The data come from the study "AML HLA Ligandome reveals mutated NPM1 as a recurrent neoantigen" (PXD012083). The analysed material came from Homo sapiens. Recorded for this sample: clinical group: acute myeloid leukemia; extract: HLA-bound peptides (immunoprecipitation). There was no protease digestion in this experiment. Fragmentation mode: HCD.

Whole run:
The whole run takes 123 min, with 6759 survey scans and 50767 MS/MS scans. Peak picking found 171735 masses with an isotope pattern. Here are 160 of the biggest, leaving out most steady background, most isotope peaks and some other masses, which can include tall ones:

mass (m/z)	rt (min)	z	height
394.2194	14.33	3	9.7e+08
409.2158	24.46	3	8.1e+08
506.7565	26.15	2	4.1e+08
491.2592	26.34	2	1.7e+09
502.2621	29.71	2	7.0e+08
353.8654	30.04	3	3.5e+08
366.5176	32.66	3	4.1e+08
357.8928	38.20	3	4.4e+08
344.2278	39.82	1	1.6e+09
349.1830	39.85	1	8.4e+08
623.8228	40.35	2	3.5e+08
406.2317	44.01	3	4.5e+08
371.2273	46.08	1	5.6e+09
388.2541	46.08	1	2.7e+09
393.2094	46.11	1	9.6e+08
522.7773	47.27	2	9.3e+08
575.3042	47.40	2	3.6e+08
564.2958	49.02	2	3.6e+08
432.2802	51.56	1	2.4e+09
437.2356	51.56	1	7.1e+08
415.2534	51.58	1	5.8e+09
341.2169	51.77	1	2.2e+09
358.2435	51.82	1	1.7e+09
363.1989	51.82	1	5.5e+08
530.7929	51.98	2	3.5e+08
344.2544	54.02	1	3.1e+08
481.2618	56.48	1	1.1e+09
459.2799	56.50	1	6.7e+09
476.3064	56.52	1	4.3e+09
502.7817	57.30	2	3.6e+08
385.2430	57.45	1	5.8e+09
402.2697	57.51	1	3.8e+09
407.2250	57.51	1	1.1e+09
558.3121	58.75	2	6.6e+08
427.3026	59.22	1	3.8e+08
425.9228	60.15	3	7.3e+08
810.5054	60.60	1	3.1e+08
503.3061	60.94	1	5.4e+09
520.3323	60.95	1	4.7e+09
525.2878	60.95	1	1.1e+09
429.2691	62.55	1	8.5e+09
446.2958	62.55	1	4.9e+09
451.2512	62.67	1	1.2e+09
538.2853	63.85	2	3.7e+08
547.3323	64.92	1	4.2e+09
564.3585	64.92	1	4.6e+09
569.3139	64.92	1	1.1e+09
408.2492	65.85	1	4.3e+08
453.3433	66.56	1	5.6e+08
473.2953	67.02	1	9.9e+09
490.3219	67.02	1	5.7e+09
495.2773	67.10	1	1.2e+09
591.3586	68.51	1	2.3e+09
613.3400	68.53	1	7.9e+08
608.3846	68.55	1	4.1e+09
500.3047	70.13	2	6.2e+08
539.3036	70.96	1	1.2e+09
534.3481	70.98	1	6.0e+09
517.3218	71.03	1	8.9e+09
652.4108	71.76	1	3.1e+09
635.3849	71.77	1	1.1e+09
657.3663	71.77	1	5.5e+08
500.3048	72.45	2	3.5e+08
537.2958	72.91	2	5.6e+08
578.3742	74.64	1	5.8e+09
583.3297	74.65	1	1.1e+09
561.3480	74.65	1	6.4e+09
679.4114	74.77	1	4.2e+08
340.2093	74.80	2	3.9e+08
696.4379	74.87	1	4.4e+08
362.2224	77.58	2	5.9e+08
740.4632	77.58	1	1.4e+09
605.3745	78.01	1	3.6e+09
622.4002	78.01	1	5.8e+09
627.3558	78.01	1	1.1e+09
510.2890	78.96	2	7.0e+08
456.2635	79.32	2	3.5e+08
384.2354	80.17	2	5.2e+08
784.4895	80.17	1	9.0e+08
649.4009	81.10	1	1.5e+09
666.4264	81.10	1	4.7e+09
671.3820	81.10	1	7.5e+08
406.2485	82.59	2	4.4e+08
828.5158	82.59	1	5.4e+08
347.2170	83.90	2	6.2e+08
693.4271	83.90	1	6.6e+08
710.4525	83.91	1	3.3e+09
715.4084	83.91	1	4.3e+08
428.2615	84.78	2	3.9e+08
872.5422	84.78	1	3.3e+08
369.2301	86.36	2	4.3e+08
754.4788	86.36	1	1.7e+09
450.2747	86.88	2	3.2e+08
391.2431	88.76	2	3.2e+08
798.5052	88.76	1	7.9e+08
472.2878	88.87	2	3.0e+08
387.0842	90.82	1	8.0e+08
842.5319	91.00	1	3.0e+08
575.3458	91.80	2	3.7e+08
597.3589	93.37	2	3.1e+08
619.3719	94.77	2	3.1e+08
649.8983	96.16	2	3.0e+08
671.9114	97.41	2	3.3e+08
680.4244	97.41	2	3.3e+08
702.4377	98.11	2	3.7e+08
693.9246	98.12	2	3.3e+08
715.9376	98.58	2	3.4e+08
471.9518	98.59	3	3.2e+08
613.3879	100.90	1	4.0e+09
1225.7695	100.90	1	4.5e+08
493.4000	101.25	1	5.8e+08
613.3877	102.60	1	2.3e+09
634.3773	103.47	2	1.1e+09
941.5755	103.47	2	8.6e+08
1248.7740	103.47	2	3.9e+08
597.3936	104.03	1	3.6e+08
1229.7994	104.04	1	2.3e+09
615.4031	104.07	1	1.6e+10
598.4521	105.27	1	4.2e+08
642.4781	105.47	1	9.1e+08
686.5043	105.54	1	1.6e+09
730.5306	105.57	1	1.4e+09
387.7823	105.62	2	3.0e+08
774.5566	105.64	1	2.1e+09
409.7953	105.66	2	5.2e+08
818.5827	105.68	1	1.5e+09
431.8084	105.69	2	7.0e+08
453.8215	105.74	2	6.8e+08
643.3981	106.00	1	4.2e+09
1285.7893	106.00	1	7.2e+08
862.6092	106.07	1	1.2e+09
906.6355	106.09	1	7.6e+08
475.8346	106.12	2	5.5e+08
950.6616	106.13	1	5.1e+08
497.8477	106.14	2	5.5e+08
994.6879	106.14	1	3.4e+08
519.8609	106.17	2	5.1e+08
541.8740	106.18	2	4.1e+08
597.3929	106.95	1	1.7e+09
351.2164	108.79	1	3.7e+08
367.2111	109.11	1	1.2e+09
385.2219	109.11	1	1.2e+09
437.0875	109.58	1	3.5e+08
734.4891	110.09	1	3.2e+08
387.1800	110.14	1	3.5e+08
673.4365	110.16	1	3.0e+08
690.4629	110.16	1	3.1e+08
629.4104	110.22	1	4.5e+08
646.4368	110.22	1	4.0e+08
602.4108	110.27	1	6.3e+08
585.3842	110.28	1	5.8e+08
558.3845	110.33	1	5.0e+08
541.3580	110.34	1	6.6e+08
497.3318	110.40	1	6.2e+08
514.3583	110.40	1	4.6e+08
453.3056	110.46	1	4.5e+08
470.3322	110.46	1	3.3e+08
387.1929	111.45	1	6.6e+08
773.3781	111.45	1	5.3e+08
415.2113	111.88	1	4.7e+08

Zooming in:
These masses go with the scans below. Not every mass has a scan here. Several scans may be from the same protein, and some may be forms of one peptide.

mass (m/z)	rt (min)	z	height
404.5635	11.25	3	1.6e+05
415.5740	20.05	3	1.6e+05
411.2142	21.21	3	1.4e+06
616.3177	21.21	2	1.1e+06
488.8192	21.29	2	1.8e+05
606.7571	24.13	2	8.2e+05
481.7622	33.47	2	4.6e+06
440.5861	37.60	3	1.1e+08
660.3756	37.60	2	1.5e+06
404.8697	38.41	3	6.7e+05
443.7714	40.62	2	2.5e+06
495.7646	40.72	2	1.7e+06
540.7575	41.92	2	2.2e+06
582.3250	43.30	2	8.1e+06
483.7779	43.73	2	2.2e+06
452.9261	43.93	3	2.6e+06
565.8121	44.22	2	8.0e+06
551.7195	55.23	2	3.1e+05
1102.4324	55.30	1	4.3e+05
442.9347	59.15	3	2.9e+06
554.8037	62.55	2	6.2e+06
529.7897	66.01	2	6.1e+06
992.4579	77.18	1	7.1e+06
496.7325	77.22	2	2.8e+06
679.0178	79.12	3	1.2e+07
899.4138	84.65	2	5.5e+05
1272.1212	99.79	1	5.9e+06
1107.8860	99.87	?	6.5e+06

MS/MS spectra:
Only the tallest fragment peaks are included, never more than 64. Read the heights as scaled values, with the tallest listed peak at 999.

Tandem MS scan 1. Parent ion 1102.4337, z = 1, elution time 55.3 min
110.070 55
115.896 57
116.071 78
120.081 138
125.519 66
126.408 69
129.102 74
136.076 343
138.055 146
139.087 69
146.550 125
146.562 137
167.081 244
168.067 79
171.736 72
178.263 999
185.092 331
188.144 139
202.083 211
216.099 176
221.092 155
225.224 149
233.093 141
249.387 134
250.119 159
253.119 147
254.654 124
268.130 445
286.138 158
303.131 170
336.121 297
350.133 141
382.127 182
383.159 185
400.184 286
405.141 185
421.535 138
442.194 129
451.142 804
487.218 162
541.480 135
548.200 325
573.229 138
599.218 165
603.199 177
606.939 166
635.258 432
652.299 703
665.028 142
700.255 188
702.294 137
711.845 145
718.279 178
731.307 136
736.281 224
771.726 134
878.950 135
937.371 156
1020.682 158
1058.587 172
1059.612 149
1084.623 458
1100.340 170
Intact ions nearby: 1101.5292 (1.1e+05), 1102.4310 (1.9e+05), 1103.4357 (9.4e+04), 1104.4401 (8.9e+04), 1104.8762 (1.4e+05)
Likeliest peptide: YGDDPSTNSF
Match probability: 95%
Ion assignments: 451.14 (b4); 652.30 (y6); 635.26 (y6-NH3); 136.08 (imm. Y); 548.20 (b5); 336.12 (b3); 400.18 (int. PSTN); 736.28 (b7); 718.28 (b7-H2O); 303.13 (int. STN); 487.22 (int. PSTNS); 937.37 (b9); 221.09 (b2); 253.12 (y2); 120.08 (imm. F)

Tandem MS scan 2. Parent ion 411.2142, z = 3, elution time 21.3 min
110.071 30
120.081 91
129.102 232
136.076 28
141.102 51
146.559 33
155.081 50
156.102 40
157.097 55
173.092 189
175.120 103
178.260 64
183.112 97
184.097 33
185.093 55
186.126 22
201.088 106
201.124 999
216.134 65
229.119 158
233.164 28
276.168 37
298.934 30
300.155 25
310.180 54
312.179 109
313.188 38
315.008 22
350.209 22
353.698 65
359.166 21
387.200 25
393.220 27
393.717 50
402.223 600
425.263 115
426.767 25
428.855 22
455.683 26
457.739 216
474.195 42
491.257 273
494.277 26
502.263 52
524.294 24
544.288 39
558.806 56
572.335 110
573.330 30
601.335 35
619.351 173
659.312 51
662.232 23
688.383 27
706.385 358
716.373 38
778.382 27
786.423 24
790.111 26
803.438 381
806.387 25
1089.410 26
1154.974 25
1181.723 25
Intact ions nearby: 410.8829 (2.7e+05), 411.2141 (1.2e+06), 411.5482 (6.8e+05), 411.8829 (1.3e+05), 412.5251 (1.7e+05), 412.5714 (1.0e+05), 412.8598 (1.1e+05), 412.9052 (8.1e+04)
Likeliest peptide: DLAEPSKSQTR
Match probability: 99%
Ion assignments: 201.12 (a2); 402.22 (y7^2+); 803.44 (y7); 706.39 (y6); 491.26 (y4); 457.74 (y8-H2O^2+); 173.09 (int. AE-CO); 619.35 (y5); 229.12 (b2); 201.09 (int. AE); 175.12 (y1); 216.13 (int. SK); 353.70 (y6^2+); 558.81 (y10^2+); 157.10 (int. PS-CO); 185.09 (int. PS); 310.18 (y5^2+); 502.26 (y9^2+); 313.19 (int. PSK); 276.17 (y2); 393.22 (y7-H2O^2+); 688.38 (y6-H2O); 300.16 (b3); 387.20 (y3-NH3)

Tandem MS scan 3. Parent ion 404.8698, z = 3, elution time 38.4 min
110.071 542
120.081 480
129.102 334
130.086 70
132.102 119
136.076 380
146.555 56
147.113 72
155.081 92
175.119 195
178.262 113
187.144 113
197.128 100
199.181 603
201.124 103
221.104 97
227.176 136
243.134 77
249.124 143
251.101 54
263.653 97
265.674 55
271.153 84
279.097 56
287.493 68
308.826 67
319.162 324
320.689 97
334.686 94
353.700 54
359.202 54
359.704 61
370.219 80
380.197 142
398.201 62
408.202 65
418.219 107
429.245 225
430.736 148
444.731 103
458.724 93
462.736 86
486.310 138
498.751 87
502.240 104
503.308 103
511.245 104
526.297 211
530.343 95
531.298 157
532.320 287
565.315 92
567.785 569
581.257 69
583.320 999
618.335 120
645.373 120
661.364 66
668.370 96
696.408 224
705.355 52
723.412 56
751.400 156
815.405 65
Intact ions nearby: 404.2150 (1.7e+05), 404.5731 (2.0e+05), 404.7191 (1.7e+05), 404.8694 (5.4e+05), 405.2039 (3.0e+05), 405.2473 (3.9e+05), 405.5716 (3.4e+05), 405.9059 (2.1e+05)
Likeliest peptide: NRFLHM[Oxidation]HEL
Match probability: 99%
Ion assignments: 110.07 (imm. H); 120.08 (imm. F); 531.30 (b4); 751.40 (b6-CH4SO); 380.20 (y3-H2O); 132.10 (y1); 418.22 (b3); 503.31 (a4); 668.37 (b5); 334.69 (b5^2+); 271.15 (b2); 243.13 (y2-H2O); 815.41 (b6); 408.20 (b6^2+); 398.20 (y3)

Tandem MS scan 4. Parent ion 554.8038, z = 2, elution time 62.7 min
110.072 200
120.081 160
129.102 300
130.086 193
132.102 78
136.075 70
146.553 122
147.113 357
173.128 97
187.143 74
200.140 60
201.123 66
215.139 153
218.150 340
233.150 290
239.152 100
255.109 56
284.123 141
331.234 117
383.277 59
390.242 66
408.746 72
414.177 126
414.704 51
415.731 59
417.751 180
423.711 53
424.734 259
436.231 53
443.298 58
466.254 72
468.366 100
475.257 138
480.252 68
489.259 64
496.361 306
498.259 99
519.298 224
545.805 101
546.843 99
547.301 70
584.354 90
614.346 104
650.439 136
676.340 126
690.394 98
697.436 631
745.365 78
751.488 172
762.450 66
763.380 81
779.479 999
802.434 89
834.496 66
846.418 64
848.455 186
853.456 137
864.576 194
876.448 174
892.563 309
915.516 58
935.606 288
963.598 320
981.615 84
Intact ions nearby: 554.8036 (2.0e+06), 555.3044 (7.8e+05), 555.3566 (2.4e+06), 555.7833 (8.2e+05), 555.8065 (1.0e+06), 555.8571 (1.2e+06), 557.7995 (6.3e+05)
Likeliest peptide: DRFKESLTL
Match probability: 99%
Ion assignments: 233.15 (y2); 876.45 (b7); 120.08 (imm. F); 215.14 (y2-H2O); 676.34 (b5); 545.81 (precursor-H2O^2+); 690.39 (y6); 763.38 (b6); 132.10 (y1); 745.37 (b6-H2O); 547.30 (b4); 480.25 (b8-H2O^2+); 489.26 (b8^2+); 255.11 (b2-NH3)

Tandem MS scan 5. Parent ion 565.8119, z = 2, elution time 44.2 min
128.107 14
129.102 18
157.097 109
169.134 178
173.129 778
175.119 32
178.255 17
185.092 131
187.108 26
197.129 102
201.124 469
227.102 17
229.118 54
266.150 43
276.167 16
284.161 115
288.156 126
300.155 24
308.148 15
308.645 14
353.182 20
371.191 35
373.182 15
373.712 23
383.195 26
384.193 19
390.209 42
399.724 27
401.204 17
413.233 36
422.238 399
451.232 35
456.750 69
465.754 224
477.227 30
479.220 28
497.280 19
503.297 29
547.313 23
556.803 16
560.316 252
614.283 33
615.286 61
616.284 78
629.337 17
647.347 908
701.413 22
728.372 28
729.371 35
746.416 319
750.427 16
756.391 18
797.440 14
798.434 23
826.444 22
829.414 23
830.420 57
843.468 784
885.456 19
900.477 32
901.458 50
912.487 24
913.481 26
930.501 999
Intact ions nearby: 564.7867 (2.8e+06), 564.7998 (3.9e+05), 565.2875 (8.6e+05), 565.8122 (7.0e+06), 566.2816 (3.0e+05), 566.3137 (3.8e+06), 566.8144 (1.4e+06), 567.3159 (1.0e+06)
Likeliest peptide: TVSPVSGINTR
Match probability: 99%
Ion assignments: 930.50 (y9); 647.35 (y6); 843.47 (y8); 173.13 (a2); 201.12 (b2); 422.24 (y8^2+); 746.42 (y7); 560.32 (y5); 465.75 (y9^2+); 169.13 (int. PV-CO); 185.09 (int. SP); 288.16 (b3); 284.16 (int. VSP); 157.10 (int. SP-CO); 197.13 (int. PV); 456.75 (y9-H2O^2+); 266.15 (int. VSP-H2O); 390.21 (y3); 413.23 (y8-H2O^2+); 371.19 (int. SPVS); 175.12 (y1); 503.30 (y4); 187.11 (int. VS); 913.48 (y9-NH3); 912.49 (y9-H2O); 373.71 (y7^2+); 826.44 (y8-NH3); 629.34 (y6-H2O); 276.17 (y2); 556.80 (precursor-H2O^2+); 373.18 (y3-NH3)

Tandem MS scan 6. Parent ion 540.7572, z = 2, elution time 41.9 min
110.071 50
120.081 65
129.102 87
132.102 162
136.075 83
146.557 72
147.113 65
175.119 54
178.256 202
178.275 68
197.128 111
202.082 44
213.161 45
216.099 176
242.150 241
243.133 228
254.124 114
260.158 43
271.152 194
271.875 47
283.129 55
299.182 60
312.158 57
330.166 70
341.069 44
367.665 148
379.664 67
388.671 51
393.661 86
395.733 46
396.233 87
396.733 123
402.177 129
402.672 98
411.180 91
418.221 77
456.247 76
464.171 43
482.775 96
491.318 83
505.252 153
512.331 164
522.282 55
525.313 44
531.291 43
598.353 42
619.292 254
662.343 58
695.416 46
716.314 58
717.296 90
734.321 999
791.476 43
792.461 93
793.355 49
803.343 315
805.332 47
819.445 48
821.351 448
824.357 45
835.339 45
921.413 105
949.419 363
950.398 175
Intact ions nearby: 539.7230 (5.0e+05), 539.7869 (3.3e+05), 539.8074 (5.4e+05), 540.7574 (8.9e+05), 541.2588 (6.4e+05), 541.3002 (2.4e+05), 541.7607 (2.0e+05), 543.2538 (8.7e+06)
Likeliest peptide: NRFSNDSQL
Match probability: 99%
Ion assignments: 734.32 (b6); 821.35 (b7); 949.42 (b8); 803.34 (b7-H2O); 619.29 (b5); 242.15 (y2-H2O); 243.13 (y2-NH3); 271.15 (b2); 216.10 (int. SQ); 132.10 (y1); 505.25 (b4); 367.67 (b6^2+); 402.18 (b7-H2O^2+); 254.12 (b2-NH3); 921.41 (a8); 402.67 (b7-NH3^2+); 411.18 (b7^2+); 717.30 (b6-NH3); 418.22 (b3); 330.17 (y3-NH3); 120.08 (imm. F); 716.31 (b6-H2O); 793.36 (a7); 202.08 (int. SN); 260.16 (y2)

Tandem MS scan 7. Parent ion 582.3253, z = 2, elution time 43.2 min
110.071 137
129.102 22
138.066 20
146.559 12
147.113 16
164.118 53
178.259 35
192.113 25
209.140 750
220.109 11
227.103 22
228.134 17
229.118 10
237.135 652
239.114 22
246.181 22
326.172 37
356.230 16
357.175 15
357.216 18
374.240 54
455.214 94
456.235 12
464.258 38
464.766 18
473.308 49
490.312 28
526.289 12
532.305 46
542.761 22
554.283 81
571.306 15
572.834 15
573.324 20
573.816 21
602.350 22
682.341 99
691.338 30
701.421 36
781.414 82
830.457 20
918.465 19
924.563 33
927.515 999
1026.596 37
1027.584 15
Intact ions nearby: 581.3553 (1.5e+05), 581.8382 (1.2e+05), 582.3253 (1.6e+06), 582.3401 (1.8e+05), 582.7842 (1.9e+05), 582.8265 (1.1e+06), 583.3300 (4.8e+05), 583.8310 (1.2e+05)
Likeliest peptide: HVPEVEVQVK
Match probability: 99%
Ion assignments: 927.52 (y8); 209.14 (a2); 237.14 (b2); 110.07 (imm. H); 682.34 (int. PEVEVQ); 455.21 (int. PEVE); 554.28 (int. PEVEV); 374.24 (y3); 473.31 (y4); 464.26 (y8^2+); 326.17 (int. VPE); 701.42 (y6); 691.34 (b6); 129.10 (y1-H2O); 227.10 (int. PE); 246.18 (y2); 602.35 (y5); 573.82 (precursor-NH3^2+); 573.32 (precursor-H2O^2+); 830.46 (y7); 918.47 (b8); 357.22 (y3-NH3); 228.13 (int. VQ); 147.11 (y1); 356.23 (y3-H2O); 357.18 (int. EVQ); 229.12 (int. EV)

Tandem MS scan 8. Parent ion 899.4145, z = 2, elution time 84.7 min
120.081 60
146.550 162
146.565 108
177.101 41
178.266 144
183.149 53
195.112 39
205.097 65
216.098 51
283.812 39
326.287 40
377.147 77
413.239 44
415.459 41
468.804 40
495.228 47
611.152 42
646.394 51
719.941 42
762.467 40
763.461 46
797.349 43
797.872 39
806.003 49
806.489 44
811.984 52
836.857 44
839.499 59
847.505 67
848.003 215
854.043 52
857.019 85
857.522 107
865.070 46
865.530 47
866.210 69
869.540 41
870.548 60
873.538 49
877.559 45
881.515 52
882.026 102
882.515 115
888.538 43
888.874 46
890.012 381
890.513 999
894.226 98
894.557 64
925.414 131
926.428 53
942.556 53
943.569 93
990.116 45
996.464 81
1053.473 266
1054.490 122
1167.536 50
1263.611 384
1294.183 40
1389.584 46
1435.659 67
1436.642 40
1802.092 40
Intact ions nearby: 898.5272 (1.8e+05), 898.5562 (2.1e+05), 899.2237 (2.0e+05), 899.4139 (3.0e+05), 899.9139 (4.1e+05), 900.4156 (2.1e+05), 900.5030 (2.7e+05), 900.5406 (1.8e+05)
Likeliest peptide: SAGFGDPLGAGAGWSYER
Match probability: 90%
Ion assignments: 1263.61 (y12); 1053.47 (y10); 925.41 (y8); 1435.66 (y14); 120.08 (imm. F); 216.10 (b3)

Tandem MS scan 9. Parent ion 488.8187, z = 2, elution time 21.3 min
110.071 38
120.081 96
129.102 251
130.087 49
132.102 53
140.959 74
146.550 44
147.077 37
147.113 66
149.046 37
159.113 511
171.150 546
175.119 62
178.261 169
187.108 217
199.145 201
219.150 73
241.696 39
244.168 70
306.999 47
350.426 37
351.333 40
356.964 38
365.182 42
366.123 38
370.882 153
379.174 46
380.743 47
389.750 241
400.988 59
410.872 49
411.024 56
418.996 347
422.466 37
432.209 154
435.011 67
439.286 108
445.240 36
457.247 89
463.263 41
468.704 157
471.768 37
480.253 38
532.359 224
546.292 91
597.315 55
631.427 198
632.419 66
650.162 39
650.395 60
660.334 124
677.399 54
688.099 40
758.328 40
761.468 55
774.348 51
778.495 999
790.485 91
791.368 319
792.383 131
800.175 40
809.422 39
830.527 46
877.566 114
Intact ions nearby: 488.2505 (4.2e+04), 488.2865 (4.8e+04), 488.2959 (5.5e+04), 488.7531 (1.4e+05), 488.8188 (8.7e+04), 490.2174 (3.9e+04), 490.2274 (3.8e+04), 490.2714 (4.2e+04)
Likeliest peptide: VVFVTRKK
Match probability: 90%
Ion assignments: 778.50 (y6); 171.15 (a2); 129.10 (y1-H2O); 389.75 (y6^2+); 532.36 (y4); 199.15 (b2); 631.43 (y5); 877.57 (y7); 439.29 (y7^2+); 120.08 (imm. F); 147.11 (y1); 761.47 (y6-NH3); 130.09 (y1-NH3); 380.74 (y6-H2O^2+); 830.53 (b7)

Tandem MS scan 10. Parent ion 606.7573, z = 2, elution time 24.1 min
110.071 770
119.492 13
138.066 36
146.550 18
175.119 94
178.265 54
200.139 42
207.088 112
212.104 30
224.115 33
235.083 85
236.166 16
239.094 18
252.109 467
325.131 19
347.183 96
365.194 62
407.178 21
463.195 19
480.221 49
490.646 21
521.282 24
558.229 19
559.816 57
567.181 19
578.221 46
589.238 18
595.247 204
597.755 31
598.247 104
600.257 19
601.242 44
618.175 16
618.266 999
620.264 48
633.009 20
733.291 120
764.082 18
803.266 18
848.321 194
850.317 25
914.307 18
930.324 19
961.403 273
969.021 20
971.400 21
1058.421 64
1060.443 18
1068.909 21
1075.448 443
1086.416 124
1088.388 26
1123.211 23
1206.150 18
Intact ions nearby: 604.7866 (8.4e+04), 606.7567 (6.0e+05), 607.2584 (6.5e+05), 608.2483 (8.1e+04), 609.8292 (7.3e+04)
Likeliest peptide: HNIDDPNCER
Match probability: 99%
Ion assignments: 618.27 (y5); 110.07 (imm. H); 252.11 (b2); 1075.45 (y9); 961.40 (y8); 595.25 (b5); 848.32 (y7); 733.29 (y6); 598.25 (precursor-NH3^2+); 347.18 (b3-H2O); 175.12 (y1); 235.08 (b2-NH3); 1058.42 (y9-NH3); 365.19 (b3); 480.22 (b4); 578.22 (b5-NH3); 601.24 (y5-NH3); 224.12 (a2); 597.76 (precursor-H2O^2+); 212.10 (int. PN); 463.20 (b4-NH3); 600.26 (y5-H2O)

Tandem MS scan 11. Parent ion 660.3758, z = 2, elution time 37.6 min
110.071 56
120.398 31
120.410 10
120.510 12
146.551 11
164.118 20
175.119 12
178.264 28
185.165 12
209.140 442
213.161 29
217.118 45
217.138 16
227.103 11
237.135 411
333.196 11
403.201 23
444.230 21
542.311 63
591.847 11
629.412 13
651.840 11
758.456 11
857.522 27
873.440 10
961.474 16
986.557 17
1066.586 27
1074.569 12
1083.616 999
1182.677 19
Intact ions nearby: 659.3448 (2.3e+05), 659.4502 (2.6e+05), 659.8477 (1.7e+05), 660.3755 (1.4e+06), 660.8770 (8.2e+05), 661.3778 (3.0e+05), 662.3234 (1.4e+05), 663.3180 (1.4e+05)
Relative to scan 7, the neutral mass is about 156.10 Da heavier. Recurring here: that scan's b2. Shifted by that mass: that scan's y4 to 629.41 (y5 here), y5 to 758.46 (y6 here), y6 to 857.52 (y7 here), y7 to 986.56 (y8 here), y8 to 1083.62 (y9 here).
Likeliest peptide: HVPEVEVQVKR
Match probability: 99%
Ion assignments: 1083.62 (y9); 209.14 (a2); 237.14 (b2); 542.31 (y9^2+); 110.07 (imm. H); 1066.59 (y9-NH3); 857.52 (y7); 1182.68 (y10); 986.56 (y8); 629.41 (y5); 175.12 (y1); 758.46 (y6); 591.85 (y10^2+); 227.10 (int. PE)

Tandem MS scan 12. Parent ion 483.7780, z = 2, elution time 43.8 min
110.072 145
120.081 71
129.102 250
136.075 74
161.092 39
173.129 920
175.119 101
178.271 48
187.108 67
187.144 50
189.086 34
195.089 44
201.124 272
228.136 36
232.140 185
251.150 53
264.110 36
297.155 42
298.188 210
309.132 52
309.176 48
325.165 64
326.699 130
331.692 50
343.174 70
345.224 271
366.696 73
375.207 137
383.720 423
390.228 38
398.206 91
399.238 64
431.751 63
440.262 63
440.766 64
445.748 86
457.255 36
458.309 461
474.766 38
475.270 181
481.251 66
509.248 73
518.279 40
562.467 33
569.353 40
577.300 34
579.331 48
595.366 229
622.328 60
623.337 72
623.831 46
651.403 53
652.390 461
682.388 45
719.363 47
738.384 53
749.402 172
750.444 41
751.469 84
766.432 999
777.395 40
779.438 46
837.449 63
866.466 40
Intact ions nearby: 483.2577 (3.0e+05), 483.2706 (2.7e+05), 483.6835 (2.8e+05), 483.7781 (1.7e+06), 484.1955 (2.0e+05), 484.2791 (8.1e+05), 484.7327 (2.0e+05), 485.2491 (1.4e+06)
Likeliest peptide: SLNGHLLGR
Match probability: 99%
Ion assignments: 766.43 (y7); 173.13 (a2); 652.39 (y6); 458.31 (y4); 383.72 (y7^2+); 201.12 (b2); 345.22 (y3); 595.37 (y5); 298.19 (y5^2+); 232.14 (y2); 475.27 (precursor-NH3^2+); 749.40 (y7-NH3); 110.07 (imm. H); 375.21 (y7-NH3^2+); 326.70 (y6^2+); 175.12 (y1); 509.25 (b5); 481.25 (a5); 440.77 (y8^2+ M+1); 440.26 (y8^2+); 431.75 (y8-NH3^2+); 622.33 (b6); 251.15 (int. HL); 309.13 (int. NGH); 195.09 (int. GH); 297.16 (b3-H2O); 474.77 (precursor-H2O^2+); 228.14 (int. LN)

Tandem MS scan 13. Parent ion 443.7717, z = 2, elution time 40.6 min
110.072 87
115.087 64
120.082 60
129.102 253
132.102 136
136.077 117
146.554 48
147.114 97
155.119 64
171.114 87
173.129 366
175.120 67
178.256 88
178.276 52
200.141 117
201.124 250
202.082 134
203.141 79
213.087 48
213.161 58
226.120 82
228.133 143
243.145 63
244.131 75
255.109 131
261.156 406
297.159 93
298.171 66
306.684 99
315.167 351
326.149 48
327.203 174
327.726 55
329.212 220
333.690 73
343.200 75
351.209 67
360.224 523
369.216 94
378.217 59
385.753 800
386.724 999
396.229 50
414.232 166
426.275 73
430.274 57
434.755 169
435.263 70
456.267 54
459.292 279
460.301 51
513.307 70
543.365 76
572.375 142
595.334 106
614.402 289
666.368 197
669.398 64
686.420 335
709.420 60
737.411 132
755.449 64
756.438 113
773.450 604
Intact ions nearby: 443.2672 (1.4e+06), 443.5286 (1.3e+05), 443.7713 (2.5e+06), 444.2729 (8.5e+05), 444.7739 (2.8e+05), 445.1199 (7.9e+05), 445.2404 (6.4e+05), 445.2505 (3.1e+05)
Likeliest peptide: LSNLVVNK
Match probability: 99%
Ion assignments: 773.45 (y7); 360.22 (y3); 261.16 (y2); 173.13 (a2); 315.17 (b3); 686.42 (y6); 459.29 (y4); 129.10 (y1-H2O); 201.12 (b2); 327.20 (int. NLV); 414.23 (int. SNLV); 572.38 (y5); 147.11 (y1); 297.16 (b3-H2O); 244.13 (y2-NH3); 343.20 (y3-NH3); 435.26 (precursor-NH3^2+); 669.40 (y6-NH3); 755.45 (y7-H2O); 243.15 (y2-H2O)

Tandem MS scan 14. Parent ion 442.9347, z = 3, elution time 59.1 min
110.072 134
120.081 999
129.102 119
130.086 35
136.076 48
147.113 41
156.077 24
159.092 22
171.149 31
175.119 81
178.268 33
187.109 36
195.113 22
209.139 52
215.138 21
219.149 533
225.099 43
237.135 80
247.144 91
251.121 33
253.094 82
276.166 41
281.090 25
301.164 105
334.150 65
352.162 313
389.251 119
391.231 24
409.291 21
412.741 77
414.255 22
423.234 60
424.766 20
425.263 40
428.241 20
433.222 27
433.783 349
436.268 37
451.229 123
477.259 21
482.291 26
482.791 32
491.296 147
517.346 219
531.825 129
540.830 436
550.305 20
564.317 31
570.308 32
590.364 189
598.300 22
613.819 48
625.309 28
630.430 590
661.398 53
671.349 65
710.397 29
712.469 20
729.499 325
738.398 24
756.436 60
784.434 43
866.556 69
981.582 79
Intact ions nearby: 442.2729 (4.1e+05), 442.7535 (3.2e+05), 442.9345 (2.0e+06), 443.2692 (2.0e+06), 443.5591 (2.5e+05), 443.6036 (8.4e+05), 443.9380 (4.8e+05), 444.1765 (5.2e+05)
Likeliest peptide: FVVDHVIKITR
Match probability: 99%
Ion assignments: 120.08 (imm. F); 630.43 (y5); 219.15 (a2); 540.83 (y9^2+); 433.78 (y7^2+); 729.50 (y6); 352.16 (int. VDH); 517.35 (y4); 590.36 (y10^2+); 491.30 (y8^2+); 110.07 (imm. H); 531.83 (y9-H2O^2+); 451.23 (int. VVDH); 389.25 (y3); 247.14 (b2); 253.09 (int. DH); 175.12 (y1); 237.14 (int. HV); 981.58 (y8); 866.56 (y7); 209.14 (int. HV-CO); 225.10 (int. DH-CO); 276.17 (y2); 570.31 (a5); 482.29 (y8-H2O^2+); 598.30 (b5); 215.14 (int. IT); 712.47 (y6-NH3)

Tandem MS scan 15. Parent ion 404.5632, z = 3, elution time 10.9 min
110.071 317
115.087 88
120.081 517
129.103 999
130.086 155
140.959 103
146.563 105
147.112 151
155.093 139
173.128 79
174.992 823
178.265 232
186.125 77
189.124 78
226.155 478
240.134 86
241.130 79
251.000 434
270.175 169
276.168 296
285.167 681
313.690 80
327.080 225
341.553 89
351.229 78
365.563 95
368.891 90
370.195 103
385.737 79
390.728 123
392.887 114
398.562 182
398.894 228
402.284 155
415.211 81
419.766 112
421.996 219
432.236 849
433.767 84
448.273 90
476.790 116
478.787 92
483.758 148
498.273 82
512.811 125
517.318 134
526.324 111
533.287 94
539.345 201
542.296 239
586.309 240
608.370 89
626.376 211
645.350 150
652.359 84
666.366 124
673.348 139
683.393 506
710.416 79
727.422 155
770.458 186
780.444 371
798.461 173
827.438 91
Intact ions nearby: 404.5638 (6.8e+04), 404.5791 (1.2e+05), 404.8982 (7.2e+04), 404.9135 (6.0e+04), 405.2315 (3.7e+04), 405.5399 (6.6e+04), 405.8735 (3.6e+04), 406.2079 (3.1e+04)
Likeliest peptide: RQFPGSHRVK
Match probability: 99%
Ion assignments: 129.10 (y1-H2O); 432.24 (b3); 285.17 (b2); 120.08 (imm. F); 683.39 (y6); 780.44 (y7); 110.07 (imm. H); 586.31 (b5); 398.89 (precursor-NH3^3+); 626.38 (y5); 539.35 (y4); 398.56 (precursor-H2O^3+); 270.18 (y4^2+); 130.09 (y1-NH3); 402.28 (y3); 147.11 (y1); 645.35 (a6); 483.76 (b8^2+); 673.35 (b6); 666.37 (y6-NH3); 390.73 (y7^2+); 533.29 (b9^2+); 608.37 (y5-H2O); 415.21 (b3-NH3); 313.69 (y5^2+)

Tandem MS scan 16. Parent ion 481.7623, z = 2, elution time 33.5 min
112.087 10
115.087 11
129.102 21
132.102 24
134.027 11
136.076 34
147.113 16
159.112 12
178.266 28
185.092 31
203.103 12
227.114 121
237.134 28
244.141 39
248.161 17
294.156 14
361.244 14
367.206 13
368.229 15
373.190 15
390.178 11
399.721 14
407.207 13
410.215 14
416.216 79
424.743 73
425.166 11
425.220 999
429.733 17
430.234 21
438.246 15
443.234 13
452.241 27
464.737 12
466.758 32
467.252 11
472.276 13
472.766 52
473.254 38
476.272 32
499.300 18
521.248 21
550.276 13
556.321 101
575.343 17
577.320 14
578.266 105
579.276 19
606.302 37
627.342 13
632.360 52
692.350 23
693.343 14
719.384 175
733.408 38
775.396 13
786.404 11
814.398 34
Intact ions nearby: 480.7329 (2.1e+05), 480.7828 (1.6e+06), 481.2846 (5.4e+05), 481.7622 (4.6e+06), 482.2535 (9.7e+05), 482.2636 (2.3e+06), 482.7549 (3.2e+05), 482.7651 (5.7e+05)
Likeliest peptide: SRYGGGPRL
Match probability: 99%
Ion assignments: 719.38 (y7); 227.11 (b2-NH3); 578.27 (b6); 556.32 (y6); 416.22 (b8^2+); 244.14 (b2); 473.25 (precursor-NH3^2+); 136.08 (imm. Y); 814.40 (b8-NH3); 132.10 (y1); 521.25 (b5); 499.30 (y5); 429.73 (y8-NH3^2+); 368.23 (y3-NH3); 438.25 (y8^2+); 550.28 (a6); 407.21 (b3); 390.18 (b3-NH3); 112.09 (imm. R-NH3)

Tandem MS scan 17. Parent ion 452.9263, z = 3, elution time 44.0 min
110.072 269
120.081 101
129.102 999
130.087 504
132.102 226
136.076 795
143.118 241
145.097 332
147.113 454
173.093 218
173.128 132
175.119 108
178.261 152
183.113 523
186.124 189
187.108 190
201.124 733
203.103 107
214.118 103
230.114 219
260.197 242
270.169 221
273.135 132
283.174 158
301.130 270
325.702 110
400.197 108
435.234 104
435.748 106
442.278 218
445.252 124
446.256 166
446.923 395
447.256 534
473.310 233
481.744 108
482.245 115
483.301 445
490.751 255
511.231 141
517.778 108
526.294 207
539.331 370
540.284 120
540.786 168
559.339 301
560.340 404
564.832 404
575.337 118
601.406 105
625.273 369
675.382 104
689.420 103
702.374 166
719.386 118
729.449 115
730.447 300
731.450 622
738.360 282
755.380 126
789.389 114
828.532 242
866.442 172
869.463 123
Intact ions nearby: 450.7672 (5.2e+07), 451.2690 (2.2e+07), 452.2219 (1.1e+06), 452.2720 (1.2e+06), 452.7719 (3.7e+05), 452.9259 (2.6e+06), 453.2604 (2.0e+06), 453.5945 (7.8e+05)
Likeliest peptide: EVYHNLKNVIK
Match probability: 99%
Ion assignments: 129.10 (y1-H2O); 136.08 (imm. Y); 201.12 (a2); 447.26 (precursor-NH3^3+); 130.09 (y1-NH3); 147.11 (y1); 483.30 (y8^2+); 564.83 (y9^2+); 446.92 (precursor-H2O^3+); 625.27 (b5-H2O); 738.36 (b6-H2O); 301.13 (int. YH); 110.07 (imm. H); 490.75 (b8-H2O^2+); 260.20 (y2); 828.53 (y7); 473.31 (y4); 186.12 (int. NV-CO); 540.79 (b9-NH3^2+); 511.23 (b4-H2O); 273.14 (int. YH-CO); 540.28 (b9-H2O^2+); 400.20 (int. VYH); 601.41 (y5); 214.12 (int. NV)

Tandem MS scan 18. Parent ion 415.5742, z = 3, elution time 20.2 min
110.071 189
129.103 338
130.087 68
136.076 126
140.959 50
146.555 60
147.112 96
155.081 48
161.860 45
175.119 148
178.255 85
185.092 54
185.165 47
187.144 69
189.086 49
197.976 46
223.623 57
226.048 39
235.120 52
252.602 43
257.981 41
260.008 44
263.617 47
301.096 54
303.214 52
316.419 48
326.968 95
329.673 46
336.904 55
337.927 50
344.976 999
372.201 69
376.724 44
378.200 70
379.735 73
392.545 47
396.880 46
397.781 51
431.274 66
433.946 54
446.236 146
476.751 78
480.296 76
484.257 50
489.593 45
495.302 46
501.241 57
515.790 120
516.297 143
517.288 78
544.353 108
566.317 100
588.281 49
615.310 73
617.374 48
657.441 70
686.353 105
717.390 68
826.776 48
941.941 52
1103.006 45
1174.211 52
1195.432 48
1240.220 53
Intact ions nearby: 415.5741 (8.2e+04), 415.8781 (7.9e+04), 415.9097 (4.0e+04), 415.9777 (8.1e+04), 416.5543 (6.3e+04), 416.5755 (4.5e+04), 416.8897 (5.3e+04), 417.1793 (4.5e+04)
Likeliest peptide: RTNESLIQRK
Match probability: 90%
Ion assignments: 129.10 (y1-H2O); 544.35 (y4); 147.11 (y1); 657.44 (y5); 372.20 (b3); 130.09 (y1-NH3); 431.27 (y3); 501.24 (b4); 303.21 (y2); 588.28 (b5)

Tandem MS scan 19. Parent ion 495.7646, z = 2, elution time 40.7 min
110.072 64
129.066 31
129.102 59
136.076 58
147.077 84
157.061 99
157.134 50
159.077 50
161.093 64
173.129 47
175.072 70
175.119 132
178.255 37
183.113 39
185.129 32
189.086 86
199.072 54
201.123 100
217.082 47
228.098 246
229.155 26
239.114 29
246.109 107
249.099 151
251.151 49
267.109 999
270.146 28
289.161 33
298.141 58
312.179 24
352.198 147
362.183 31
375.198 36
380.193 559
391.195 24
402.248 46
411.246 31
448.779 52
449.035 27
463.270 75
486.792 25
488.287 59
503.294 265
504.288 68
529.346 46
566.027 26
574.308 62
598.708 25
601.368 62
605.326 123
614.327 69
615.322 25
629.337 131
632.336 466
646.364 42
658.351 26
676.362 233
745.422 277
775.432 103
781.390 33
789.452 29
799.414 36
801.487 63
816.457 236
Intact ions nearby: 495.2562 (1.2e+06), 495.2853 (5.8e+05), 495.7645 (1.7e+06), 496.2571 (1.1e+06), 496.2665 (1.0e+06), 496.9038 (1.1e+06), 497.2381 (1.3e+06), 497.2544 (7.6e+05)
Likeliest peptide: SSALETINR
Match probability: 99%
Ion assignments: 632.34 (y5); 745.42 (y6); 503.29 (y4); 228.10 (b3-H2O); 816.46 (y7); 175.12 (y1); 246.11 (b3); 157.06 (b2-H2O); 147.08 (a2); 175.07 (b2); 614.33 (y5-H2O); 402.25 (y3); 289.16 (y2)

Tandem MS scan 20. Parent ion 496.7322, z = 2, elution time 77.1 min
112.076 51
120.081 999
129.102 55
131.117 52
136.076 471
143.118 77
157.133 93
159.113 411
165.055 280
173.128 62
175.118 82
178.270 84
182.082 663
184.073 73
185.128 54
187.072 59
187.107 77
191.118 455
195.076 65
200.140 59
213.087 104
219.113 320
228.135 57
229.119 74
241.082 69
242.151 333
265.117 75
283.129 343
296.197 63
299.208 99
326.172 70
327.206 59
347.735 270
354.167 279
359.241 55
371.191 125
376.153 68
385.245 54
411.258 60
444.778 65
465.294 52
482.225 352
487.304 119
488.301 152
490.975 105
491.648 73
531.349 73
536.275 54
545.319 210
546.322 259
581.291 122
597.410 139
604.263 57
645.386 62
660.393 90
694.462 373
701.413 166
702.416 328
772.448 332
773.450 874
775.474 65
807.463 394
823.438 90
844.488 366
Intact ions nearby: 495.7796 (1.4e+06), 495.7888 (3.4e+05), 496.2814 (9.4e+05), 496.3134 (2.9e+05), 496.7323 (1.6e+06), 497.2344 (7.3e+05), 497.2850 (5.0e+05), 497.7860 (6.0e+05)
Likeliest peptide: [Gln->pyro-Glu]-QELQVETY
Match probability: 95%
Ion assignments: 182.08 (y1); 136.08 (imm. Y); 482.23 (b4); 283.13 (y2); 354.17 (b3); 371.19 (int. ELQ); 581.29 (b5); 213.09 (a2); 265.12 (y2-H2O); 326.17 (a3); 241.08 (b2)
Probably co-isolated: FAAGVWLAR (2+, m/z 495.78): 175.12 (y1); 219.11 (b2); 359.24 (y3); 545.32 (y4); 701.41 (y6); 772.45 (y7)

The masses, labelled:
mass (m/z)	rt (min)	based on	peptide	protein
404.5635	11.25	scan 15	RQFPGSHRVK	EMC2
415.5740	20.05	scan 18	RTNESLIQRK	SPICE1
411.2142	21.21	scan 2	DLAEPSKSQTR	USP48
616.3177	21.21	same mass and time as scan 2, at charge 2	DLAEPSKSQTR	USP48
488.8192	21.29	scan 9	VVFVTRKK	APAF1
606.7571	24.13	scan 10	HNIDDPNCER	USP48
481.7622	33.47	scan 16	SRYGGGPRL	USP48
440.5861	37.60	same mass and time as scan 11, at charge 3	HVPEVEVQVKR	SNURF
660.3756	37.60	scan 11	HVPEVEVQVKR	SNURF
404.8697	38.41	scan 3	NRFLHM[Oxidation]HEL	GNPTAB
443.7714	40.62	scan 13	LSNLVVNK	PSMD12
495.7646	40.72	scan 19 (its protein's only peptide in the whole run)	SSALETINR	SRRD (rests on one peptide)
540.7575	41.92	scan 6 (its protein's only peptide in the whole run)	NRFSNDSQL	RNF115 (rests on one peptide)
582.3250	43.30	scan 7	HVPEVEVQVK	SNURF
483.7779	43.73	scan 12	SLNGHLLGR	APAF1
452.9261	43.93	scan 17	EVYHNLKNVIK	ENO1
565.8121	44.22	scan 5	TVSPVSGINTR	SPICE1
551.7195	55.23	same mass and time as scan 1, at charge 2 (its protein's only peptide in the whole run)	YGDDPSTNSF	PGAP4 (rests on one peptide)
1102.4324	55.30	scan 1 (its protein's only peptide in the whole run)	YGDDPSTNSF	PGAP4 (rests on one peptide)
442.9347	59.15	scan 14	FVVDHVIKITR	USP48
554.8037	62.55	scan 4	DRFKESLTL	NECTIN1
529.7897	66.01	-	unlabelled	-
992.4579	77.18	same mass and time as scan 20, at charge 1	[Gln->pyro-Glu]-QELQVETY	PSMD12
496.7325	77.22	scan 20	[Gln->pyro-Glu]-QELQVETY	PSMD12
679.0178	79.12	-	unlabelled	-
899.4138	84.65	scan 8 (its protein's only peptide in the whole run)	SAGFGDPLGAGAGWSYER	PRR12 (rests on one peptide)
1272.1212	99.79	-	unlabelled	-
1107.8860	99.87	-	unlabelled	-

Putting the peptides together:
- Scans 2, 10, 14 and 16: 4 peptides of Ubiquitin carboxyl-terminal hydrolase 48 (USP48, Q86UV5). These scans cover residues 73-82, 389-399, 540-548 and 811-821 of its 1035 residues.
- Scans 5 and 18: 2 peptides of Spindle and centriole-associated protein 1 (SPICE1, Q8N0Z3). These scans cover residues 657-666 and 798-808 of its 855 residues.
- Scans 7 and 11: 2 peptides of SNRPN upstream reading frame protein (SNURF, Q9Y675). These scans cover residues 17-27 of its 71 residues.
- Scans 9 and 12: 2 peptides of Apoptotic protease-activating factor 1 (APAF1, O14727). These scans cover residues 124-131 and 549-557 of its 1248 residues.
- Scans 13 and 20: 2 peptides of 26S proteasome non-ATPase regulatory subunit 12 (PSMD12, O00232). These scans cover residues 167-174 and 393-400 of its 456 residues.